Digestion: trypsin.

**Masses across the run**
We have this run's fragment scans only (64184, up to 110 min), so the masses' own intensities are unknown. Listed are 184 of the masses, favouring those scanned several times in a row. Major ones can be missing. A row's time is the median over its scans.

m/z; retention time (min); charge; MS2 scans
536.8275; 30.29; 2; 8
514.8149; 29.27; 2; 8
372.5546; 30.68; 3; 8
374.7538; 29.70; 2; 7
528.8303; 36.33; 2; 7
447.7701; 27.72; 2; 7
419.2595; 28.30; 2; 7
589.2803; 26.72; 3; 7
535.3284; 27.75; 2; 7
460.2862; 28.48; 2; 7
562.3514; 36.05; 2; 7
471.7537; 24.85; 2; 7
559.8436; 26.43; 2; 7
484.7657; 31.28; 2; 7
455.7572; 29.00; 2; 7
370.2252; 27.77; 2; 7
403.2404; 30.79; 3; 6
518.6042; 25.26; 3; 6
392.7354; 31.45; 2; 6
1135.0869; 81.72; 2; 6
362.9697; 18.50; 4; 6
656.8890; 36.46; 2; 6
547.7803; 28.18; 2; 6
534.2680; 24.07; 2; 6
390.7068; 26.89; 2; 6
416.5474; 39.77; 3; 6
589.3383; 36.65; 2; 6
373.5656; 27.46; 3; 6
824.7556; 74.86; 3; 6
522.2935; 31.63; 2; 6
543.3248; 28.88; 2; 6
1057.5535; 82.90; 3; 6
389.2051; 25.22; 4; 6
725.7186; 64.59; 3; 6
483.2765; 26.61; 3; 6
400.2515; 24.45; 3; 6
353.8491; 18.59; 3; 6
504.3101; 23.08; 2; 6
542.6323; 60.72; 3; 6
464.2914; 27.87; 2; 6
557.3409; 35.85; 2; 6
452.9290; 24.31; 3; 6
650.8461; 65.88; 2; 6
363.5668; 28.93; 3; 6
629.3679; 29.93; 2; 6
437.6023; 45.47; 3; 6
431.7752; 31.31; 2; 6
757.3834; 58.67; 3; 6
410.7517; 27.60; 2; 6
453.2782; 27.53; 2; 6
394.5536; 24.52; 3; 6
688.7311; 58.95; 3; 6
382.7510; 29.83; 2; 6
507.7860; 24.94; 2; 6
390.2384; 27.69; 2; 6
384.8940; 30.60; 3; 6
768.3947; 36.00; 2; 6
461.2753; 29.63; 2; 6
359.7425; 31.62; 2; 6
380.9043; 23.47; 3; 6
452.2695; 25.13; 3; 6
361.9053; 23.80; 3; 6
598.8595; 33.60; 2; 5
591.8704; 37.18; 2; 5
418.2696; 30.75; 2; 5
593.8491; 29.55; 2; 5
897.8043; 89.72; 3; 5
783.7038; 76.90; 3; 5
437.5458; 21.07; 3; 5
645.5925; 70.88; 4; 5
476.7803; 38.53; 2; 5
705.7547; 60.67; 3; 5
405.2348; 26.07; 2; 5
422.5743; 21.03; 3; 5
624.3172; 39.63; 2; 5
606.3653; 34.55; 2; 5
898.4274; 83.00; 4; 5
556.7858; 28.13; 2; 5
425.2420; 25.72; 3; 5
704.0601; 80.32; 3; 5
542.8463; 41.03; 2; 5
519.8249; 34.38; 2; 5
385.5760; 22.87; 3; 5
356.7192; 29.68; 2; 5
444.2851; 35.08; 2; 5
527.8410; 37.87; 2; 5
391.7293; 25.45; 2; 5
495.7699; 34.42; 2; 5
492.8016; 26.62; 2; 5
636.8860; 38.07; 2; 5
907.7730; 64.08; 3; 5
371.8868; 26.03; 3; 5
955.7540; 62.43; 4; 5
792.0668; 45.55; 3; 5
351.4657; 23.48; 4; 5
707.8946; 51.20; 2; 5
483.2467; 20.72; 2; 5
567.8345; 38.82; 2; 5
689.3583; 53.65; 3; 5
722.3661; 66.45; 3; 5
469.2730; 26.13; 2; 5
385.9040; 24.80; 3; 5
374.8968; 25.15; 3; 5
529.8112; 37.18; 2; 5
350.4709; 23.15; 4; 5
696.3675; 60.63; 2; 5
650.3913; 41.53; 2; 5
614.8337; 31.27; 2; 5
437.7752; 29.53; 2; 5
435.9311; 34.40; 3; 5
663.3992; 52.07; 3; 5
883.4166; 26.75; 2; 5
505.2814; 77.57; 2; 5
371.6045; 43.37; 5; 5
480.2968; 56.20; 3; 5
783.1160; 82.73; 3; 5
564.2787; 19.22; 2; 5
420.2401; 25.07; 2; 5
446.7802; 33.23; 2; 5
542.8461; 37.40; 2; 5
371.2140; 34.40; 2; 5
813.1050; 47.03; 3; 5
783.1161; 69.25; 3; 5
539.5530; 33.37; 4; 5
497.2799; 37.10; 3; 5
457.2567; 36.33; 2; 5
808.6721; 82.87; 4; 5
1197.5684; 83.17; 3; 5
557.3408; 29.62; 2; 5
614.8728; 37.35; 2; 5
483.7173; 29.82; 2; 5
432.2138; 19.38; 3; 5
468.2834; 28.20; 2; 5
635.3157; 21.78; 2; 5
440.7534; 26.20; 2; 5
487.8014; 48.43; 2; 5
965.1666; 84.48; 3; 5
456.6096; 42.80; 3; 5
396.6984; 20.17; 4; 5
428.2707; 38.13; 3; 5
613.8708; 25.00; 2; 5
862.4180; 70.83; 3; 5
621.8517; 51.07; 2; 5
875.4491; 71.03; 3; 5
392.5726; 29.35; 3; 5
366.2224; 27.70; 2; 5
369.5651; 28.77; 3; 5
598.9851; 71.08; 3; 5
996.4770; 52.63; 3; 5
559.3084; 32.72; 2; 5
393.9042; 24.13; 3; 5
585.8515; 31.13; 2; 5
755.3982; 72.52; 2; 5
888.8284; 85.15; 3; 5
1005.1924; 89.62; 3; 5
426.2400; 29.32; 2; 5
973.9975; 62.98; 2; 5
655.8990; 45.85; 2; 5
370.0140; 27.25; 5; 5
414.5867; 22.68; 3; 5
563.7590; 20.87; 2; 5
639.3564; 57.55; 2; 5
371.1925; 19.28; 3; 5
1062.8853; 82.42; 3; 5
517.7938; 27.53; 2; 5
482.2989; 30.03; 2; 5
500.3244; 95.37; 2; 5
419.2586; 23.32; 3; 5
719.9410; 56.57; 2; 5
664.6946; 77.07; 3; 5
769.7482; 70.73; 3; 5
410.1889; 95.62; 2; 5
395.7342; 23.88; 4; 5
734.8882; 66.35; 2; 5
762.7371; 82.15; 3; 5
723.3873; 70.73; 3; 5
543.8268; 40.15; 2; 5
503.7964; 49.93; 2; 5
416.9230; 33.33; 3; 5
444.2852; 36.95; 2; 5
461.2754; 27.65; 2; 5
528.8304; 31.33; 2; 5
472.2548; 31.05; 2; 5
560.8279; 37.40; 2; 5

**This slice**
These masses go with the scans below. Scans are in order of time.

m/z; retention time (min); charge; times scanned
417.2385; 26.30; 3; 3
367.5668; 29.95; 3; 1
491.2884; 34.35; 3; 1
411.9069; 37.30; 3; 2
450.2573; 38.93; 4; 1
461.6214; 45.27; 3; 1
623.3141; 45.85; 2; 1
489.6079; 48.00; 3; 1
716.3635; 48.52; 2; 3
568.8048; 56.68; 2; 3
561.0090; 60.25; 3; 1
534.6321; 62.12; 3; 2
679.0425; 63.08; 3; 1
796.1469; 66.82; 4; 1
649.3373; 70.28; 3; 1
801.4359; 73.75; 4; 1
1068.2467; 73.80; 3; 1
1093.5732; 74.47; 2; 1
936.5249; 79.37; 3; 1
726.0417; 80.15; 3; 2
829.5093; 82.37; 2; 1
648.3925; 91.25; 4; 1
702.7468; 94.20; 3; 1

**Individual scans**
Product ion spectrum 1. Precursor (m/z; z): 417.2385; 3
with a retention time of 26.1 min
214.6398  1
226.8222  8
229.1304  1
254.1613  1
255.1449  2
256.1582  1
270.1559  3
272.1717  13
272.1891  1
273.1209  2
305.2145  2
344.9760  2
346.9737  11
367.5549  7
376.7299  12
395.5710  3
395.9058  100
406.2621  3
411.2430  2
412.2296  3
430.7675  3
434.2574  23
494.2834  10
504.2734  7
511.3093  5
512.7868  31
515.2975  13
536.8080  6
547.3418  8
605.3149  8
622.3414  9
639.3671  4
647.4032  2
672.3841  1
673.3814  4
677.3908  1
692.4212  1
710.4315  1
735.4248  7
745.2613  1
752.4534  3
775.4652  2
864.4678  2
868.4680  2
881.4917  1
What each peak is:
* 214.64 = y_3^2+
* 254.16 = y_2-H2O
* 255.14 = y_2-NH3
* 272.17 = y_2
* 305.21 = cleaved tag
* 395.91 = prec-CH4SO^3+
* 406.26 = a_1
* 411.24 = prec-H2O^3+
* 434.26 = b_1
* 511.31 = y_4-CH4SO
* 547.34 = b_2
* 639.37 = y_5-CH4SO
* 647.40 = a_3
* 752.45 = y_6-CH4SO
Hits:
  [+304.2071]-EIQM[+15.9949]RPR, highly likely, 95%

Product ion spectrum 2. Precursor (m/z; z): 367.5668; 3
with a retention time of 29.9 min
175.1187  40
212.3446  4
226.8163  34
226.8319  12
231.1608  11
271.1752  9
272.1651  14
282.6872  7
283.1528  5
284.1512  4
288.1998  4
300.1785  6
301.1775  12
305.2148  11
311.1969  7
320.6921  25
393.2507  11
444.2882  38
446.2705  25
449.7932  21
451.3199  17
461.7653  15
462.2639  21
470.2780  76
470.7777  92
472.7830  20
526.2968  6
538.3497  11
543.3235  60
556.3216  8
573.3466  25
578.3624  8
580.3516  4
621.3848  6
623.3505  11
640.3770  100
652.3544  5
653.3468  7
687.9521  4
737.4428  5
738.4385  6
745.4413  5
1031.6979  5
What each peak is:
* 175.12 = y_1
* 231.16 = b_1^2+
* 271.18 = y_2-NH3
* 272.17 = y_5^2+
* 288.20 = y_2
* 305.21 = cleaved tag
* 320.69 = y_6^2+
* 446.27 = y_4
* 526.30 = y_5-NH3
* 543.32 = y_5
* 623.35 = y_6-NH3
* 640.38 = y_6
Hits:
  [+304.2071]-RPPGTLR, almost certain, 98%

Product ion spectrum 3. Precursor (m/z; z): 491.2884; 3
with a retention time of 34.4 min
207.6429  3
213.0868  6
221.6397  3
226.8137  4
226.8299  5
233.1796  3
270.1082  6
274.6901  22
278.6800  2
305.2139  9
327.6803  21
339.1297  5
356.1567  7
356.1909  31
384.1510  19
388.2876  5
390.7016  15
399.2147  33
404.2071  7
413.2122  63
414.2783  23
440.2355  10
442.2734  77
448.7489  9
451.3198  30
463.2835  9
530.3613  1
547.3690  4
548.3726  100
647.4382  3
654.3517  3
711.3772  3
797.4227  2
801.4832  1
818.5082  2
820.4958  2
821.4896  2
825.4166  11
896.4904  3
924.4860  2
What each peak is:
* 213.09 = int(PD)
* 221.64 = b_1^2+
* 270.11 = int(PDG)
* 274.69 = y_2^2+
* 305.21 = cleaved tag
* 327.68 = b_3^2+
* 356.19 = b_4^2+
* 384.15 = int(PDGN)
* 404.21 = b_5-H2O^2+
* 413.21 = b_5^2+
* 414.28 = a_1
* 442.27 = b_1
* 451.32 = y_1
* 530.36 = y_2-H2O
* 548.37 = y_2
* 647.44 = y_3
* 654.35 = b_3
* 711.38 = b_4
* 797.42 = a_5
* 801.48 = y_5-NH3
* 818.51 = y_5
* 825.42 = b_5
* 896.49 = a_6
* 924.49 = b_6
Hits:
  [+304.2071]-HPDGNVPK[+304.2071], almost certain, 99%

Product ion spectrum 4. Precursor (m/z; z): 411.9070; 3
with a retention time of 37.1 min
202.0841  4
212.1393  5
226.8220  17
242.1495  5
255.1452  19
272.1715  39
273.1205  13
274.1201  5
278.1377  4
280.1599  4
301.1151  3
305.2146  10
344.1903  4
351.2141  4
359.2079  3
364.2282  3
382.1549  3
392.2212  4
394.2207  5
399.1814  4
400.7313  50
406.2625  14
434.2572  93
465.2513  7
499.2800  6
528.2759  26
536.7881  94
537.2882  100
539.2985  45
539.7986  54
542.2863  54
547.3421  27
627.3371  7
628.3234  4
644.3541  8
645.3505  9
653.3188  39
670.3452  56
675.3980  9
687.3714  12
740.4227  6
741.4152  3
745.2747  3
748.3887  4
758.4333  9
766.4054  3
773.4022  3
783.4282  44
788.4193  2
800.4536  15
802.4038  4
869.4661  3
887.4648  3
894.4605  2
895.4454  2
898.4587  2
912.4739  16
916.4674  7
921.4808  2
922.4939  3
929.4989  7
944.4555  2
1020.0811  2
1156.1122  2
Compared with scan 1, this peptide measures about 15.99 Da lighter. Shared peaks include scan 1's b_1, b_2 and y_2.
What each peak is:
* 242.15 = int(IQ)
* 255.15 = y_2-NH3
* 272.17 = y_2
* 280.16 = y_4^2+
* 305.21 = cleaved tag
* 344.19 = y_5^2+
* 392.22 = y_6-NH3^2+
* 400.73 = y_6^2+
* 406.26 = a_1
* 434.26 = b_1
* 542.29 = y_4-NH3
* 547.34 = b_2
* 670.35 = y_5-NH3
* 675.40 = b_3
* 687.37 = y_5
* 783.43 = y_6-NH3
* 800.45 = y_6
Hits:
  [+304.2071]-EIQMRPR, highly likely, 90%

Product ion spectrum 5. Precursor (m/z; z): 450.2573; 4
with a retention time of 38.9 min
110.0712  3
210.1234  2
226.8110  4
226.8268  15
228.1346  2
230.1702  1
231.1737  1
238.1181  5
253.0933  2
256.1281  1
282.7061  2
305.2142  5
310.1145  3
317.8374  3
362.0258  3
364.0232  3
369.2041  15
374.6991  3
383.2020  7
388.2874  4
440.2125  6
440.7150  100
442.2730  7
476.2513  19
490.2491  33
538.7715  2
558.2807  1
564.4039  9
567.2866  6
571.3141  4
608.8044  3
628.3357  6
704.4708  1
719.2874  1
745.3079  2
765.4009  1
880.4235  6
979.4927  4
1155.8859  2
What each peak is:
* 110.07 = imm. H
* 238.12 = int(PGT-H2O)
* 253.09 = int(HD)
* 256.13 = int(PGT)
* 282.71 = y_2^2+
* 305.21 = cleaved tag
* 310.11 = int(GHD)
* 383.20 = b_4^2+
* 440.72 = b_5^2+
* 442.27 = b_1
* 490.25 = b_6^2+
* 538.77 = b_7^2+
* 558.28 = b_8-H2O^2+
* 564.40 = y_2
* 567.29 = b_8^2+
* 571.31 = b_2
* 608.80 = b_9-H2O^2+
* 628.34 = b_3
* 765.40 = b_4
* 880.42 = b_5
* 979.49 = b_6
Hits:
  [+304.2071]-HEGHDVPGTLK[+304.2071], almost certain, 99%

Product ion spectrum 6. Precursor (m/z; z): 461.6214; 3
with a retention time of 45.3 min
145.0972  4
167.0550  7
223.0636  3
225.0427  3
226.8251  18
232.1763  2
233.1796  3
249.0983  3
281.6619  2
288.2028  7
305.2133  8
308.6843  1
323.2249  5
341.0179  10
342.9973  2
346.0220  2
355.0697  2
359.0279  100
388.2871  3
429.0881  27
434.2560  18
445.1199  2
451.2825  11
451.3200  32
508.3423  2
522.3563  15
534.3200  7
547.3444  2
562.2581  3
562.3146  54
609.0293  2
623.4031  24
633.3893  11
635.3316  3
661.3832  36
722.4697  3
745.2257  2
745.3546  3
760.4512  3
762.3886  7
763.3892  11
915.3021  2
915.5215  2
What each peak is:
* 305.21 = cleaved tag
* 434.26 = b_1
* 451.32 = y_1
* 522.36 = y_2
* 534.32 = a_2
* 562.31 = b_2
* 623.40 = y_3
* 633.39 = a_3
* 661.38 = b_3
* 722.47 = y_4
* 760.45 = b_4
Hits:
  [+304.2071]-EQVVTAK[+304.2071], highly likely, 95%

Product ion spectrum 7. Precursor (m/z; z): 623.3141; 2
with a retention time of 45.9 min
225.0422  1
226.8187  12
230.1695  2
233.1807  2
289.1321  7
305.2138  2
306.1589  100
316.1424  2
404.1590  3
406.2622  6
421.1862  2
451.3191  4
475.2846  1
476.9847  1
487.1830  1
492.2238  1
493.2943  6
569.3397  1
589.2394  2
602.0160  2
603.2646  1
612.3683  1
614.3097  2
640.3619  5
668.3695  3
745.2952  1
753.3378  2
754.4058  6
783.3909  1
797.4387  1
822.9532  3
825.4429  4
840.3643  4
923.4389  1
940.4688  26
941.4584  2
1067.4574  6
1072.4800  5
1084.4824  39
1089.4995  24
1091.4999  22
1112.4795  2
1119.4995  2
What each peak is:
* 289.13 = y_2-NH3
* 305.21 = cleaved tag
* 306.16 = y_2
* 404.16 = y_3-NH3
* 406.26 = b_1
* 421.19 = y_3
* 475.28 = b_2-H2O
* 492.22 = y_4
* 493.29 = b_2
* 589.24 = y_5-NH3
* 612.37 = a_3
* 614.31 = prec-H2O^2+
* 640.36 = b_3
* 753.34 = y_6
* 754.41 = b_4
* 825.44 = b_5
* 840.36 = y_7
* 923.44 = b_6-NH3
* 940.47 = b_6
Hits:
  [+304.2071]-TSFNADMR, almost certain, 99%

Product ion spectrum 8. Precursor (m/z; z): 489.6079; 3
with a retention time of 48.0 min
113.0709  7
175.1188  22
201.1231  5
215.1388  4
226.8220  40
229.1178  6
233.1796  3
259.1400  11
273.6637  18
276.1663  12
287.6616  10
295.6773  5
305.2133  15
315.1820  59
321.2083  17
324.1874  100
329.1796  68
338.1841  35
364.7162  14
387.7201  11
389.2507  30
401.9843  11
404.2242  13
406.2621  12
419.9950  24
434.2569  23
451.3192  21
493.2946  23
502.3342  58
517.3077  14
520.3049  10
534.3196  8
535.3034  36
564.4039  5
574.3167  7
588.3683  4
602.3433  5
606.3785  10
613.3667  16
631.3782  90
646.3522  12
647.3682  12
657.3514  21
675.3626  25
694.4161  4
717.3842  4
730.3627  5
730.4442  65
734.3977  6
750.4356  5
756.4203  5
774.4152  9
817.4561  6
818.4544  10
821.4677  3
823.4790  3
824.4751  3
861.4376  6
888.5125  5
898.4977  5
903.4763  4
What each peak is:
* 175.12 = y_1
* 305.21 = cleaved tag
* 404.22 = y_3
* 406.26 = b_1
* 493.29 = b_2
* 517.31 = y_4
* 588.37 = b_3-H2O
* 606.38 = b_3
* 646.35 = y_5
* 717.38 = y_6
* 750.44 = b_5
* 774.42 = y_7
* 821.47 = b_6
* 861.44 = y_8
Hits:
  [+304.2071]-TSLSGAELTQR, highly likely, 85%

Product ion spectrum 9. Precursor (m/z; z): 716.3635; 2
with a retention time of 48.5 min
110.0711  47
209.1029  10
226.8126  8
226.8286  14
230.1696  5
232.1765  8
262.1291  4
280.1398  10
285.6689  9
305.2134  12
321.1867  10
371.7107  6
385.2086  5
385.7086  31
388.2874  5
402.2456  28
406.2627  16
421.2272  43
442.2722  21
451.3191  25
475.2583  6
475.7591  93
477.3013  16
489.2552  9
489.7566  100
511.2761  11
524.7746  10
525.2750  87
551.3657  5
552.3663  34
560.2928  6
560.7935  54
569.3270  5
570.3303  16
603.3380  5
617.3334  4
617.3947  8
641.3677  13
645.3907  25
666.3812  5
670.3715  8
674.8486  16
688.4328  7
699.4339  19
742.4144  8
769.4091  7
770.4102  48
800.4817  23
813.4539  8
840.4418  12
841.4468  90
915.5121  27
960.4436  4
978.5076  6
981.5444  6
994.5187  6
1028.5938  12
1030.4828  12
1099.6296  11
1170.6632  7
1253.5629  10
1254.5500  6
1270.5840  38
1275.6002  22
What each peak is:
* 305.21 = cleaved tag
* 402.25 = y_3
* 406.26 = b_1
* 569.33 = b_2
* 670.37 = b_3
* 1030.48 = b_6
Hits:
  [+304.2071]-TYTMNDLNR, highly likely, 90%
Looks chimeric with: [+304.2071]-HQAEAHAAIDTFTK[+304.2071] (3+, m/z 716.73): y_1 451.32, y_2 552.37, b_2 570.33, b_3 641.37, y_3 699.43, b_4 770.41, y_4 800.48, b_5 841.45, y_5 915.51, b_6 978.51, y_6 1028.59, y_7 1099.63, y_8 1170.66

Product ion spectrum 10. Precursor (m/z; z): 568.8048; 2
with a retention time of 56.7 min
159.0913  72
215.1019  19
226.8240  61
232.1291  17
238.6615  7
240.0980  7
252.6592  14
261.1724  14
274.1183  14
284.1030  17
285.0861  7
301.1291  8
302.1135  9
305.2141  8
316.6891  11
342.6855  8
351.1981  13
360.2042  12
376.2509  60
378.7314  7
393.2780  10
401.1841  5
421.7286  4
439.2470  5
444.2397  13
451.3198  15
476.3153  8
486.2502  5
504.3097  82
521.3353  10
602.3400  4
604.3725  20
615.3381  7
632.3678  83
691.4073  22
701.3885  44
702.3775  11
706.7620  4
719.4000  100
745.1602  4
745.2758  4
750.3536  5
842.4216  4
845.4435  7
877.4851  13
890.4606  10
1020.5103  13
What each peak is:
* 159.09 = imm. W
* 215.10 = y_2-NH3
* 232.13 = y_2
* 274.12 = int(SW)
* 301.13 = int(WN)
* 305.21 = cleaved tag
* 376.25 = b_1
* 401.18 = y_3-NH3
* 476.32 = a_2
* 504.31 = b_2
* 604.37 = a_3
* 615.34 = b_3-NH3
* 632.37 = b_3
* 691.41 = a_4
* 701.39 = b_4-H2O
* 702.38 = b_4-NH3
* 719.40 = b_4
Hits:
  [+304.2071]-AQQSWNV, more likely than not, 65%

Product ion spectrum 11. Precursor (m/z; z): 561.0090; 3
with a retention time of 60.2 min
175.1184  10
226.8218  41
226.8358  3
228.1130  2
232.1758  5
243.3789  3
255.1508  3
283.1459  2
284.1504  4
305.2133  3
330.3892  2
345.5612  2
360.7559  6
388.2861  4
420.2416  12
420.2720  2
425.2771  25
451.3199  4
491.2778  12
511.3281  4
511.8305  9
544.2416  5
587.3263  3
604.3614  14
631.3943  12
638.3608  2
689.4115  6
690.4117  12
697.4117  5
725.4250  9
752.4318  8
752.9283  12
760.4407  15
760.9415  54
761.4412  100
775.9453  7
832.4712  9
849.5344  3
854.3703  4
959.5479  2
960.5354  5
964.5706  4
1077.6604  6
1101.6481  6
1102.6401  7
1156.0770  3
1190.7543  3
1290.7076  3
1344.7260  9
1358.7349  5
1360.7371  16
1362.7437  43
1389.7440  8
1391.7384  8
What each peak is:
* 175.12 = y_1
* 305.21 = cleaved tag
* 360.76 = y_3^2+
* 420.24 = b_1
* 425.28 = y_4^2+
* 491.28 = b_2
* 604.36 = b_3
* 631.39 = y_8^2+
* 697.41 = b_7^2+
* 832.47 = b_5
* 964.57 = y_5
* 1077.66 = y_6
* 1190.75 = y_7
Hits:
  [+304.2071]-DAILDEK[+304.2071]IR, almost certain, 99%

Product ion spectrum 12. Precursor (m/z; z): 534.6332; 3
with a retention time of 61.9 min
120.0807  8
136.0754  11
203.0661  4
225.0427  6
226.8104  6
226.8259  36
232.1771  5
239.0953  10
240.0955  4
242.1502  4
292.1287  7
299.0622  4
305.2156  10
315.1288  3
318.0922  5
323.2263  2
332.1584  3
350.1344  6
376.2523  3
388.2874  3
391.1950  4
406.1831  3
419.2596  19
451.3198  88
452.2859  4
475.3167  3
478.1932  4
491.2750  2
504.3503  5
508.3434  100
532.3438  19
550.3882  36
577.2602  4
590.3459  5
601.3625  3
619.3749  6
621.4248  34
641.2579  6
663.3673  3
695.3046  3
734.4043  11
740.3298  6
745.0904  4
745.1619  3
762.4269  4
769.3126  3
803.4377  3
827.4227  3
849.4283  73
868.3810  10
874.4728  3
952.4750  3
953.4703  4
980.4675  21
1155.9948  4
What each peak is:
* 136.08 = imm. Y
* 242.15 = int(AGL)
* 292.13 = b_2
* 305.22 = cleaved tag
* 315.13 = int(QGE)
* 350.13 = int(GEY)
* 391.20 = int(YVAG)
* 451.32 = y_1
* 478.19 = b_4
* 550.39 = y_2
* 621.42 = y_3
* 641.26 = b_5
* 740.33 = b_6
* 868.38 = b_8
Hits:
  YQGEYVAGLAVK[+304.2071], almost certain, 99%
Looks chimeric with: [+304.2071]-NLSDDMIGK[+304.2071] (3+, m/z 534.30): y_2 508.34, b_2 532.34, b_3 619.37, b_4 734.40, b_5 849.43, b_6 980.47

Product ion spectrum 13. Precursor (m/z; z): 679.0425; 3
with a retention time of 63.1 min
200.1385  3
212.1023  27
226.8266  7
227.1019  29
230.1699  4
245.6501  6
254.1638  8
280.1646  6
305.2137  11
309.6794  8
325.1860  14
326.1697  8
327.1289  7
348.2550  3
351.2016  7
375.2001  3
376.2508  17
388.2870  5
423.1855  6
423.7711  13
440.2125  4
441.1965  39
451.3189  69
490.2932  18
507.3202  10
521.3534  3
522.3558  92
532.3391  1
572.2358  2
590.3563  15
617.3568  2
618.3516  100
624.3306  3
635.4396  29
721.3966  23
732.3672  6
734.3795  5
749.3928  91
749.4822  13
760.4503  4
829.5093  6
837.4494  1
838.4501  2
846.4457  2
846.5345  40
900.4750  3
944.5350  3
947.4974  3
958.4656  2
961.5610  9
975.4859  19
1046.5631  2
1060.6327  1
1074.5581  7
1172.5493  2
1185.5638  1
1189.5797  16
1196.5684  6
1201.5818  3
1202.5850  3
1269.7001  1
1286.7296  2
What each peak is:
* 212.10 = int(PN)
* 227.10 = int(PE)
* 305.21 = cleaved tag
* 325.19 = int(PNL)
* 326.17 = int(PEV)
* 327.13 = int(DPN)
* 348.26 = a_1
* 376.25 = b_1
* 423.77 = y_5^2+
* 440.21 = int(DPNL)
* 441.20 = int(PEVD)
* 451.32 = y_1
* 490.29 = b_2
* 522.36 = y_2
* 590.36 = a_3
* 618.35 = b_3
* 635.44 = y_3
* 721.40 = a_4
* 732.37 = b_4-NH3
* 749.39 = b_4
* 749.48 = y_4
* 829.51 = y_5-NH3
* 846.45 = b_5
* 846.53 = y_5
* 944.54 = y_6-NH3
* 947.50 = a_6
* 958.47 = b_6-NH3
* 961.56 = y_6
* 975.49 = b_6
* 1046.56 = a_7
* 1060.63 = y_7
* 1074.56 = b_7
* 1172.55 = b_8-NH3
* 1189.58 = b_8
* 1269.70 = y_9-NH3
* 1286.73 = y_9
Hits:
  [+304.2071]-ANQMPEVDPNLAK[+304.2071], almost certain, 99%

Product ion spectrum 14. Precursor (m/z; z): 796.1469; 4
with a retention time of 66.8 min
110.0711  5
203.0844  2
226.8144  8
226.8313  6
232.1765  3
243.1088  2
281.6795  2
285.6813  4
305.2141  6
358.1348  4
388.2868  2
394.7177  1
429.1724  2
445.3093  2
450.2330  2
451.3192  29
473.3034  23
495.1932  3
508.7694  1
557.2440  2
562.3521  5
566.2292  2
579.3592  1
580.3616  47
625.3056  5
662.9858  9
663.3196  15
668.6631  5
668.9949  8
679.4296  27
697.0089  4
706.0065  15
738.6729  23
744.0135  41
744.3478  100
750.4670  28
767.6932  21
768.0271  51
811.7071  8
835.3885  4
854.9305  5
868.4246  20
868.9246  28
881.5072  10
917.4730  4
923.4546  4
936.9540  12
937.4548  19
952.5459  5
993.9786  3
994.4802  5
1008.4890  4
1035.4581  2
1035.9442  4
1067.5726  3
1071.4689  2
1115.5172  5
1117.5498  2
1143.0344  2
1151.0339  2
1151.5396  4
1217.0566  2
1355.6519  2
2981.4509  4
What each peak is:
* 110.07 = imm. H
* 203.08 = int(AM)
* 243.11 = int(NQ)
* 281.68 = y_2-H2O^2+
* 305.21 = cleaved tag
* 358.13 = int(NQD)
* 429.17 = int(NQDA)
* 445.31 = a_2
* 451.32 = y_1
* 473.30 = b_2
* 495.19 = int(HNQD)
* 562.35 = y_2-H2O
* 580.36 = y_2
* 662.99 = b_14^3+
* 663.32 = b_14^3+ isotope
* 679.43 = y_3
* 744.01 = b_16^3+
* 744.35 = b_16^3+ isotope
* 750.47 = y_4
* 767.69 = b_17^3+
* 768.03 = b_17^3+ isotope
* 868.42 = b_12^2+
* 868.92 = b_12^2+ isotope
* 881.51 = y_5
* 917.47 = b_6
* 936.95 = b_13^2+
* 937.45 = b_13^2+ isotope
* 952.55 = y_6
* 993.98 = b_14^2+
* 994.48 = b_14^2+ isotope
* 1067.57 = y_7
* 1115.52 = b_16^2+
* 1117.55 = b_8
* 1151.03 = b_17^2+
* 1151.54 = b_17^2+ isotope
Hits:
  [+304.2071]-PAPMSEAEFRWEHNQDAMAVEK[+304.2071], almost certain, 99%

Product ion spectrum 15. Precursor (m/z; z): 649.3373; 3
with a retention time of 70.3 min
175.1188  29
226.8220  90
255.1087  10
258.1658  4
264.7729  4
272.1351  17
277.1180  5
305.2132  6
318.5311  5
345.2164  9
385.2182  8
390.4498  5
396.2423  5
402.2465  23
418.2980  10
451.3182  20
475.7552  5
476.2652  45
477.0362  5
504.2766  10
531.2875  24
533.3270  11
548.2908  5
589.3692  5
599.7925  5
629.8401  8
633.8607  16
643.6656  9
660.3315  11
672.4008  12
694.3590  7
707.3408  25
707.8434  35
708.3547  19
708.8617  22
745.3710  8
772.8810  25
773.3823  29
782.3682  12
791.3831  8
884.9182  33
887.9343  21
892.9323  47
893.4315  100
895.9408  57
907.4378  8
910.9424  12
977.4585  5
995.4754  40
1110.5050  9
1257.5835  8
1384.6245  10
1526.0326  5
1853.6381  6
What each peak is:
* 175.12 = y_1
* 272.14 = y_2-NH3
* 305.21 = cleaved tag
* 345.22 = b_3^2+
* 385.22 = y_3-NH3
* 402.25 = y_3
* 418.30 = b_1
* 476.27 = b_5^2+
* 531.29 = y_4
* 533.33 = b_2
* 643.67 = prec-NH3^3+
* 660.33 = y_5
* 672.40 = b_3-NH3
* 707.34 = y_11^2+
* 707.84 = y_11^2+ isotope
* 708.35 = b_9^2+
* 708.86 = b_9^2+ isotope
* 772.88 = b_10^2+
* 773.38 = b_10^2+ isotope
* 977.46 = y_8-H2O
* 995.48 = y_8
* 1110.51 = y_9
* 1257.58 = y_10
Hits:
  [+304.2071]-LDRFDTSFEELNR, almost certain, 99%

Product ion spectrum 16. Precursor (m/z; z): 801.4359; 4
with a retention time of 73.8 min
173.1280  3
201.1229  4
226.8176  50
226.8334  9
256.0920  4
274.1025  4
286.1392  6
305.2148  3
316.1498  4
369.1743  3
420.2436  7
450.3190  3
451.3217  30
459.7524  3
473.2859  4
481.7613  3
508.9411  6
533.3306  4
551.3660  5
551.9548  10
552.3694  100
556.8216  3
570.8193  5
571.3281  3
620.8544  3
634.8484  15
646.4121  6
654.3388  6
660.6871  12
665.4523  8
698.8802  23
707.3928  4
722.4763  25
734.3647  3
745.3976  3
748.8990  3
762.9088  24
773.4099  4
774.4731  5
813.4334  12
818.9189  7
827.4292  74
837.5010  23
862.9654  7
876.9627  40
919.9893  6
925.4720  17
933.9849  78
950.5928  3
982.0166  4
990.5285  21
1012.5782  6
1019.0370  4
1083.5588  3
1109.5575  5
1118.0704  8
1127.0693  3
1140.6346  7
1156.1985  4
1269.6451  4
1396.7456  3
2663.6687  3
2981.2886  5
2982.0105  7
What each peak is:
* 173.13 = int(SL-CO)
* 201.12 = int(SL)
* 256.09 = int(GES-H2O)
* 274.10 = int(GES)
* 286.14 = int(LDG)
* 305.21 = cleaved tag
* 316.15 = int(SLD)
* 420.24 = b_1
* 451.32 = y_1
* 533.33 = b_2
* 552.37 = y_2
* 570.82 = b_7^2+
* 634.85 = b_8^2+
* 646.41 = b_3
* 665.45 = y_3
* 698.88 = b_9^2+
* 722.48 = y_4
* 762.91 = b_10^2+
* 774.47 = b_4
* 818.92 = b_11-NH3^2+
* 827.43 = b_11^2+
* 837.50 = y_5
* 876.96 = b_12^2+
* 925.47 = b_13-NH3^2+
* 933.98 = b_13^2+
* 950.59 = y_6
* 982.02 = b_14-NH3^2+
* 990.53 = b_14^2+
* 1012.58 = b_6
* 1019.04 = b_15^2+
* 1083.56 = b_16^2+
* 1118.07 = b_17-H2O^2+
* 1127.07 = b_17^2+
* 1140.63 = b_7
* 1269.65 = b_20^2+
* 1396.75 = b_9
Hits:
  [+304.2071]-DLLQTHQQQQEVNIGESLDGITK[+304.2071], almost certain, 99%

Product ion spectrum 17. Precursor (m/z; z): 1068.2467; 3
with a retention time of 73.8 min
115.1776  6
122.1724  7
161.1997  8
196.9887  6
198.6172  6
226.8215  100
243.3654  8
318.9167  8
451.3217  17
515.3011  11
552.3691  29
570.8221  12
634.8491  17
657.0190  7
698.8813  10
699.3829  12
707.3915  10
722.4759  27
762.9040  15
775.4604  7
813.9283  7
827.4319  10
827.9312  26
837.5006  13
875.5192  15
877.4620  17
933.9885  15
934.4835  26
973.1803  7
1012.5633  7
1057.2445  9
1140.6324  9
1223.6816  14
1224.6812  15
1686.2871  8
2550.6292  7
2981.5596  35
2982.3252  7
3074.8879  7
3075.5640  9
Same neutral mass as scan 16, at another charge and at about the same time. Shared peaks include scan 16's b_9^2+, b_10^2+, b_11^2+, b_13^2+, y_1, y_2, y_4 and y_5.
What each peak is:
* 451.32 = y_1
* 552.37 = y_2
* 570.82 = b_7^2+
* 634.85 = b_8^2+
* 698.88 = b_9^2+
* 699.38 = b_9^2+ isotope
* 722.48 = y_4
* 762.90 = b_10^2+
* 827.43 = b_11^2+
* 837.50 = y_5
* 875.52 = b_5
* 933.99 = b_13^2+
* 934.48 = b_13^2+ isotope
* 1140.63 = b_7
* 1223.68 = y_9
* 1224.68 = y_9 isotope
Hits:
  [+304.2071]-DLLQTHQQQQEVNIGESLDGITK[+304.2071], almost certain, 99%

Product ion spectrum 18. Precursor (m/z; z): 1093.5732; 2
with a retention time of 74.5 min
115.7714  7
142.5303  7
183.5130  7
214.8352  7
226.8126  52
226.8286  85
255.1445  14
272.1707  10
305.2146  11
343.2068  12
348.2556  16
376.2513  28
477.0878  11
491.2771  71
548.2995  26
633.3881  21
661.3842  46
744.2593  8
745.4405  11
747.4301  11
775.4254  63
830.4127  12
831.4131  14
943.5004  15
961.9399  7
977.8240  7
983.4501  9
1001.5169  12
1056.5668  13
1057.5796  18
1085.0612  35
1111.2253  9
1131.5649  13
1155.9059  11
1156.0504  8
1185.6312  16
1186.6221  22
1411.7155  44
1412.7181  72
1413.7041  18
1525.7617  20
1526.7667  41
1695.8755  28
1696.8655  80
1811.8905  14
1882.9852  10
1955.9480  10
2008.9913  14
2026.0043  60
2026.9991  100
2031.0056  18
What each peak is:
* 255.14 = y_2-NH3
* 272.17 = y_2
* 305.21 = cleaved tag
* 343.21 = y_3
* 348.26 = a_1
* 376.25 = b_1
* 491.28 = b_2
* 548.30 = b_3
* 633.39 = a_4
* 661.38 = b_4
* 747.43 = a_5
* 775.43 = b_5
* 830.41 = y_9
* 943.50 = y_10
* 1001.52 = b_7
* 1056.57 = y_11
* 1085.06 = prec-NH3^2+
* 1185.63 = y_12
* 1411.72 = y_14
* 1412.72 = y_14 isotope
* 1525.76 = y_15
* 1695.88 = y_17
Hits:
  [+304.2071]-ADGINPEELLGNSSAAAPR, almost certain, 99%

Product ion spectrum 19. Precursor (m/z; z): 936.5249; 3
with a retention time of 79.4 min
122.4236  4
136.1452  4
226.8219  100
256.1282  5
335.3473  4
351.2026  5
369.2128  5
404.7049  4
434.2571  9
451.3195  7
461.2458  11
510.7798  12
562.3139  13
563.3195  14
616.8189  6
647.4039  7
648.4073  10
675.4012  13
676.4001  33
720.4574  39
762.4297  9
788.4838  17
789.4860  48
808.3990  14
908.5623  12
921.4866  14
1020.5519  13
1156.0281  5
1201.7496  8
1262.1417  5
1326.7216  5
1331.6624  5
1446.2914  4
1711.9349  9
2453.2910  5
What each peak is:
* 256.13 = int(APS)
* 369.21 = int(PSAI)
* 451.32 = y_1
* 720.46 = y_4
* 808.40 = b_5
* 921.49 = b_6
* 1020.55 = b_7
* 1201.75 = y_9
Hits:
  [+304.2071]-TSGEELVETDAVAPSAILPTAK[+304.2071], highly likely, 90%

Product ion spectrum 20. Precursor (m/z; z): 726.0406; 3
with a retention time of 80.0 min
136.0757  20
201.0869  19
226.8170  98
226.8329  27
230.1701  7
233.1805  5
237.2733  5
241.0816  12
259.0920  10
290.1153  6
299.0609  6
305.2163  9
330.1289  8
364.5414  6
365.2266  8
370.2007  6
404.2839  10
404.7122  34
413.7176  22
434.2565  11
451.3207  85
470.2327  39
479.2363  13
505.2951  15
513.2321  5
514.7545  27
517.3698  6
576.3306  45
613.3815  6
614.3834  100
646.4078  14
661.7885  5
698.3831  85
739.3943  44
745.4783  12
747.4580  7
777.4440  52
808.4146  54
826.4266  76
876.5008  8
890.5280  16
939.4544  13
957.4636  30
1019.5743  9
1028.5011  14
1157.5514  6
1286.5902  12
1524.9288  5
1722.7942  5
What each peak is:
* 136.08 = imm. Y
* 201.09 = int(AE)
* 241.08 = int(EE-H2O)
* 259.09 = int(EE)
* 290.12 = int(SMA)
* 305.22 = cleaved tag
* 330.13 = int(AEE)
* 434.26 = b_1
* 451.32 = y_1
* 505.30 = b_2
* 576.33 = b_3
* 614.38 = y_2
* 739.39 = b_4
* 777.44 = y_3
* 808.41 = b_5-H2O
* 826.43 = b_5
* 890.53 = y_4
* 939.45 = b_6-H2O
* 957.46 = b_6
* 1019.57 = y_5
* 1028.50 = b_7
* 1157.55 = b_8
* 1286.59 = b_9
Hits:
  [+304.2071]-EAAYSMAEELYYK[+304.2071], almost certain, 99%

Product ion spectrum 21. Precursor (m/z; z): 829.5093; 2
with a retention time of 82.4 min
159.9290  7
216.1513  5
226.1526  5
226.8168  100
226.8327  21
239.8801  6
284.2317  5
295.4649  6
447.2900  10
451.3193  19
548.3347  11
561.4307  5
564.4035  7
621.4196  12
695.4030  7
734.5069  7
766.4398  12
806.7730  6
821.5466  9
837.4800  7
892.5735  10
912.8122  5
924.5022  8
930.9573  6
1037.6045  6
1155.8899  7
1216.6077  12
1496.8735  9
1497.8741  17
What each peak is:
* 447.29 = b_2
* 451.32 = y_1
* 548.33 = b_3
* 564.40 = y_2
* 621.42 = y_3
* 695.40 = b_4
* 734.51 = y_4
* 766.44 = b_5
* 821.55 = y_5
* 837.48 = b_6
* 892.57 = y_6
* 924.50 = b_7
* 1037.60 = b_8
Hits:
  [+304.2071]-AATFAASLGLK[+304.2071], almost certain, 99%

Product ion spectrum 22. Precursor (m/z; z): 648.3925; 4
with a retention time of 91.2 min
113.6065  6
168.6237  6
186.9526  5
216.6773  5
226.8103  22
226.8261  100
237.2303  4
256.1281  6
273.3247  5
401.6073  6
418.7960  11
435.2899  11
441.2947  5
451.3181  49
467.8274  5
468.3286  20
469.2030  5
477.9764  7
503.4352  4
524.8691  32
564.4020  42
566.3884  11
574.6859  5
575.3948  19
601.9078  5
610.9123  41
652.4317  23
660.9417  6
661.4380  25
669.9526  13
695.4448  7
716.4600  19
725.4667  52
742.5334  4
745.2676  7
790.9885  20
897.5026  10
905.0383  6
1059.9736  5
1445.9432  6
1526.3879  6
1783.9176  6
What each peak is:
* 418.80 = b_2^2+
* 451.32 = y_1
* 468.33 = b_3^2+
* 524.87 = b_4^2+
* 564.40 = y_2
* 566.39 = b_5-H2O^2+
* 575.39 = b_5^2+
* 601.91 = b_6-H2O^2+
* 610.91 = b_6^2+
* 652.43 = b_7-H2O^2+
* 661.44 = b_7^2+
* 695.44 = y_3
* 716.46 = b_8-H2O^2+
* 725.47 = b_8^2+
* 790.99 = b_9^2+
* 897.50 = y_5
* 905.04 = b_11^2+
Hits:
  [+304.2071]-K[+304.2071]VVITATQMLDSMIK[+304.2071], almost certain, 99%

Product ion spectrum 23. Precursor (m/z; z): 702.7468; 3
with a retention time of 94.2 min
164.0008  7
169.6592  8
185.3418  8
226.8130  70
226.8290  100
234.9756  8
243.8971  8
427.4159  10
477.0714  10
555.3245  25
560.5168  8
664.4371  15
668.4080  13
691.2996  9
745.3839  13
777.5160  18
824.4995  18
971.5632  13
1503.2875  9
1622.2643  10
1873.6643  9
What each peak is:
* 555.32 = y_5
* 664.44 = b_3
* 668.41 = y_6
* 777.52 = b_4
* 824.50 = y_8
* 971.56 = y_9
Hits:
  [+304.2071]-VIFLTADAFGVLPPVSR, highly likely, 90%

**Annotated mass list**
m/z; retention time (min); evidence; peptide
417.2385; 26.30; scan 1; [+304.2071]-EIQM[+15.9949]RPR
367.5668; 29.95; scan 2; [+304.2071]-RPPGTLR
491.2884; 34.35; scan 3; [+304.2071]-HPDGNVPK[+304.2071]
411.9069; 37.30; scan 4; [+304.2071]-EIQMRPR
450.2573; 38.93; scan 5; [+304.2071]-HEGHDVPGTLK[+304.2071]
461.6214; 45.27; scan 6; [+304.2071]-EQVVTAK[+304.2071]
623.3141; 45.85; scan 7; [+304.2071]-TSFNADMR
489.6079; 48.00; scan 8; [+304.2071]-TSLSGAELTQR
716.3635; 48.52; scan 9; [+304.2071]-TYTMNDLNR
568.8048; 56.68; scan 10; [+304.2071]-AQQSWNV (uncertain)
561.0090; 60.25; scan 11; [+304.2071]-DAILDEK[+304.2071]IR
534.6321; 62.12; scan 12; YQGEYVAGLAVK[+304.2071]
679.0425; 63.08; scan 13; [+304.2071]-ANQMPEVDPNLAK[+304.2071]
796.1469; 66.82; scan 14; [+304.2071]-PAPMSEAEFRWEHNQDAMAVEK[+304.2071]
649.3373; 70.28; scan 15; [+304.2071]-LDRFDTSFEELNR
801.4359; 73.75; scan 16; [+304.2071]-DLLQTHQQQQEVNIGESLDGITK[+304.2071]
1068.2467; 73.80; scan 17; [+304.2071]-DLLQTHQQQQEVNIGESLDGITK[+304.2071]
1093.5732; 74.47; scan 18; [+304.2071]-ADGINPEELLGNSSAAAPR
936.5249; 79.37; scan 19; [+304.2071]-TSGEELVETDAVAPSAILPTAK[+304.2071]
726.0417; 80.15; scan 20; [+304.2071]-EAAYSMAEELYYK[+304.2071]
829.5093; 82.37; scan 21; [+304.2071]-AATFAASLGLK[+304.2071]
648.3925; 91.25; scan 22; [+304.2071]-K[+304.2071]VVITATQMLDSMIK[+304.2071]
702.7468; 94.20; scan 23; [+304.2071]-VIFLTADAFGVLPPVSR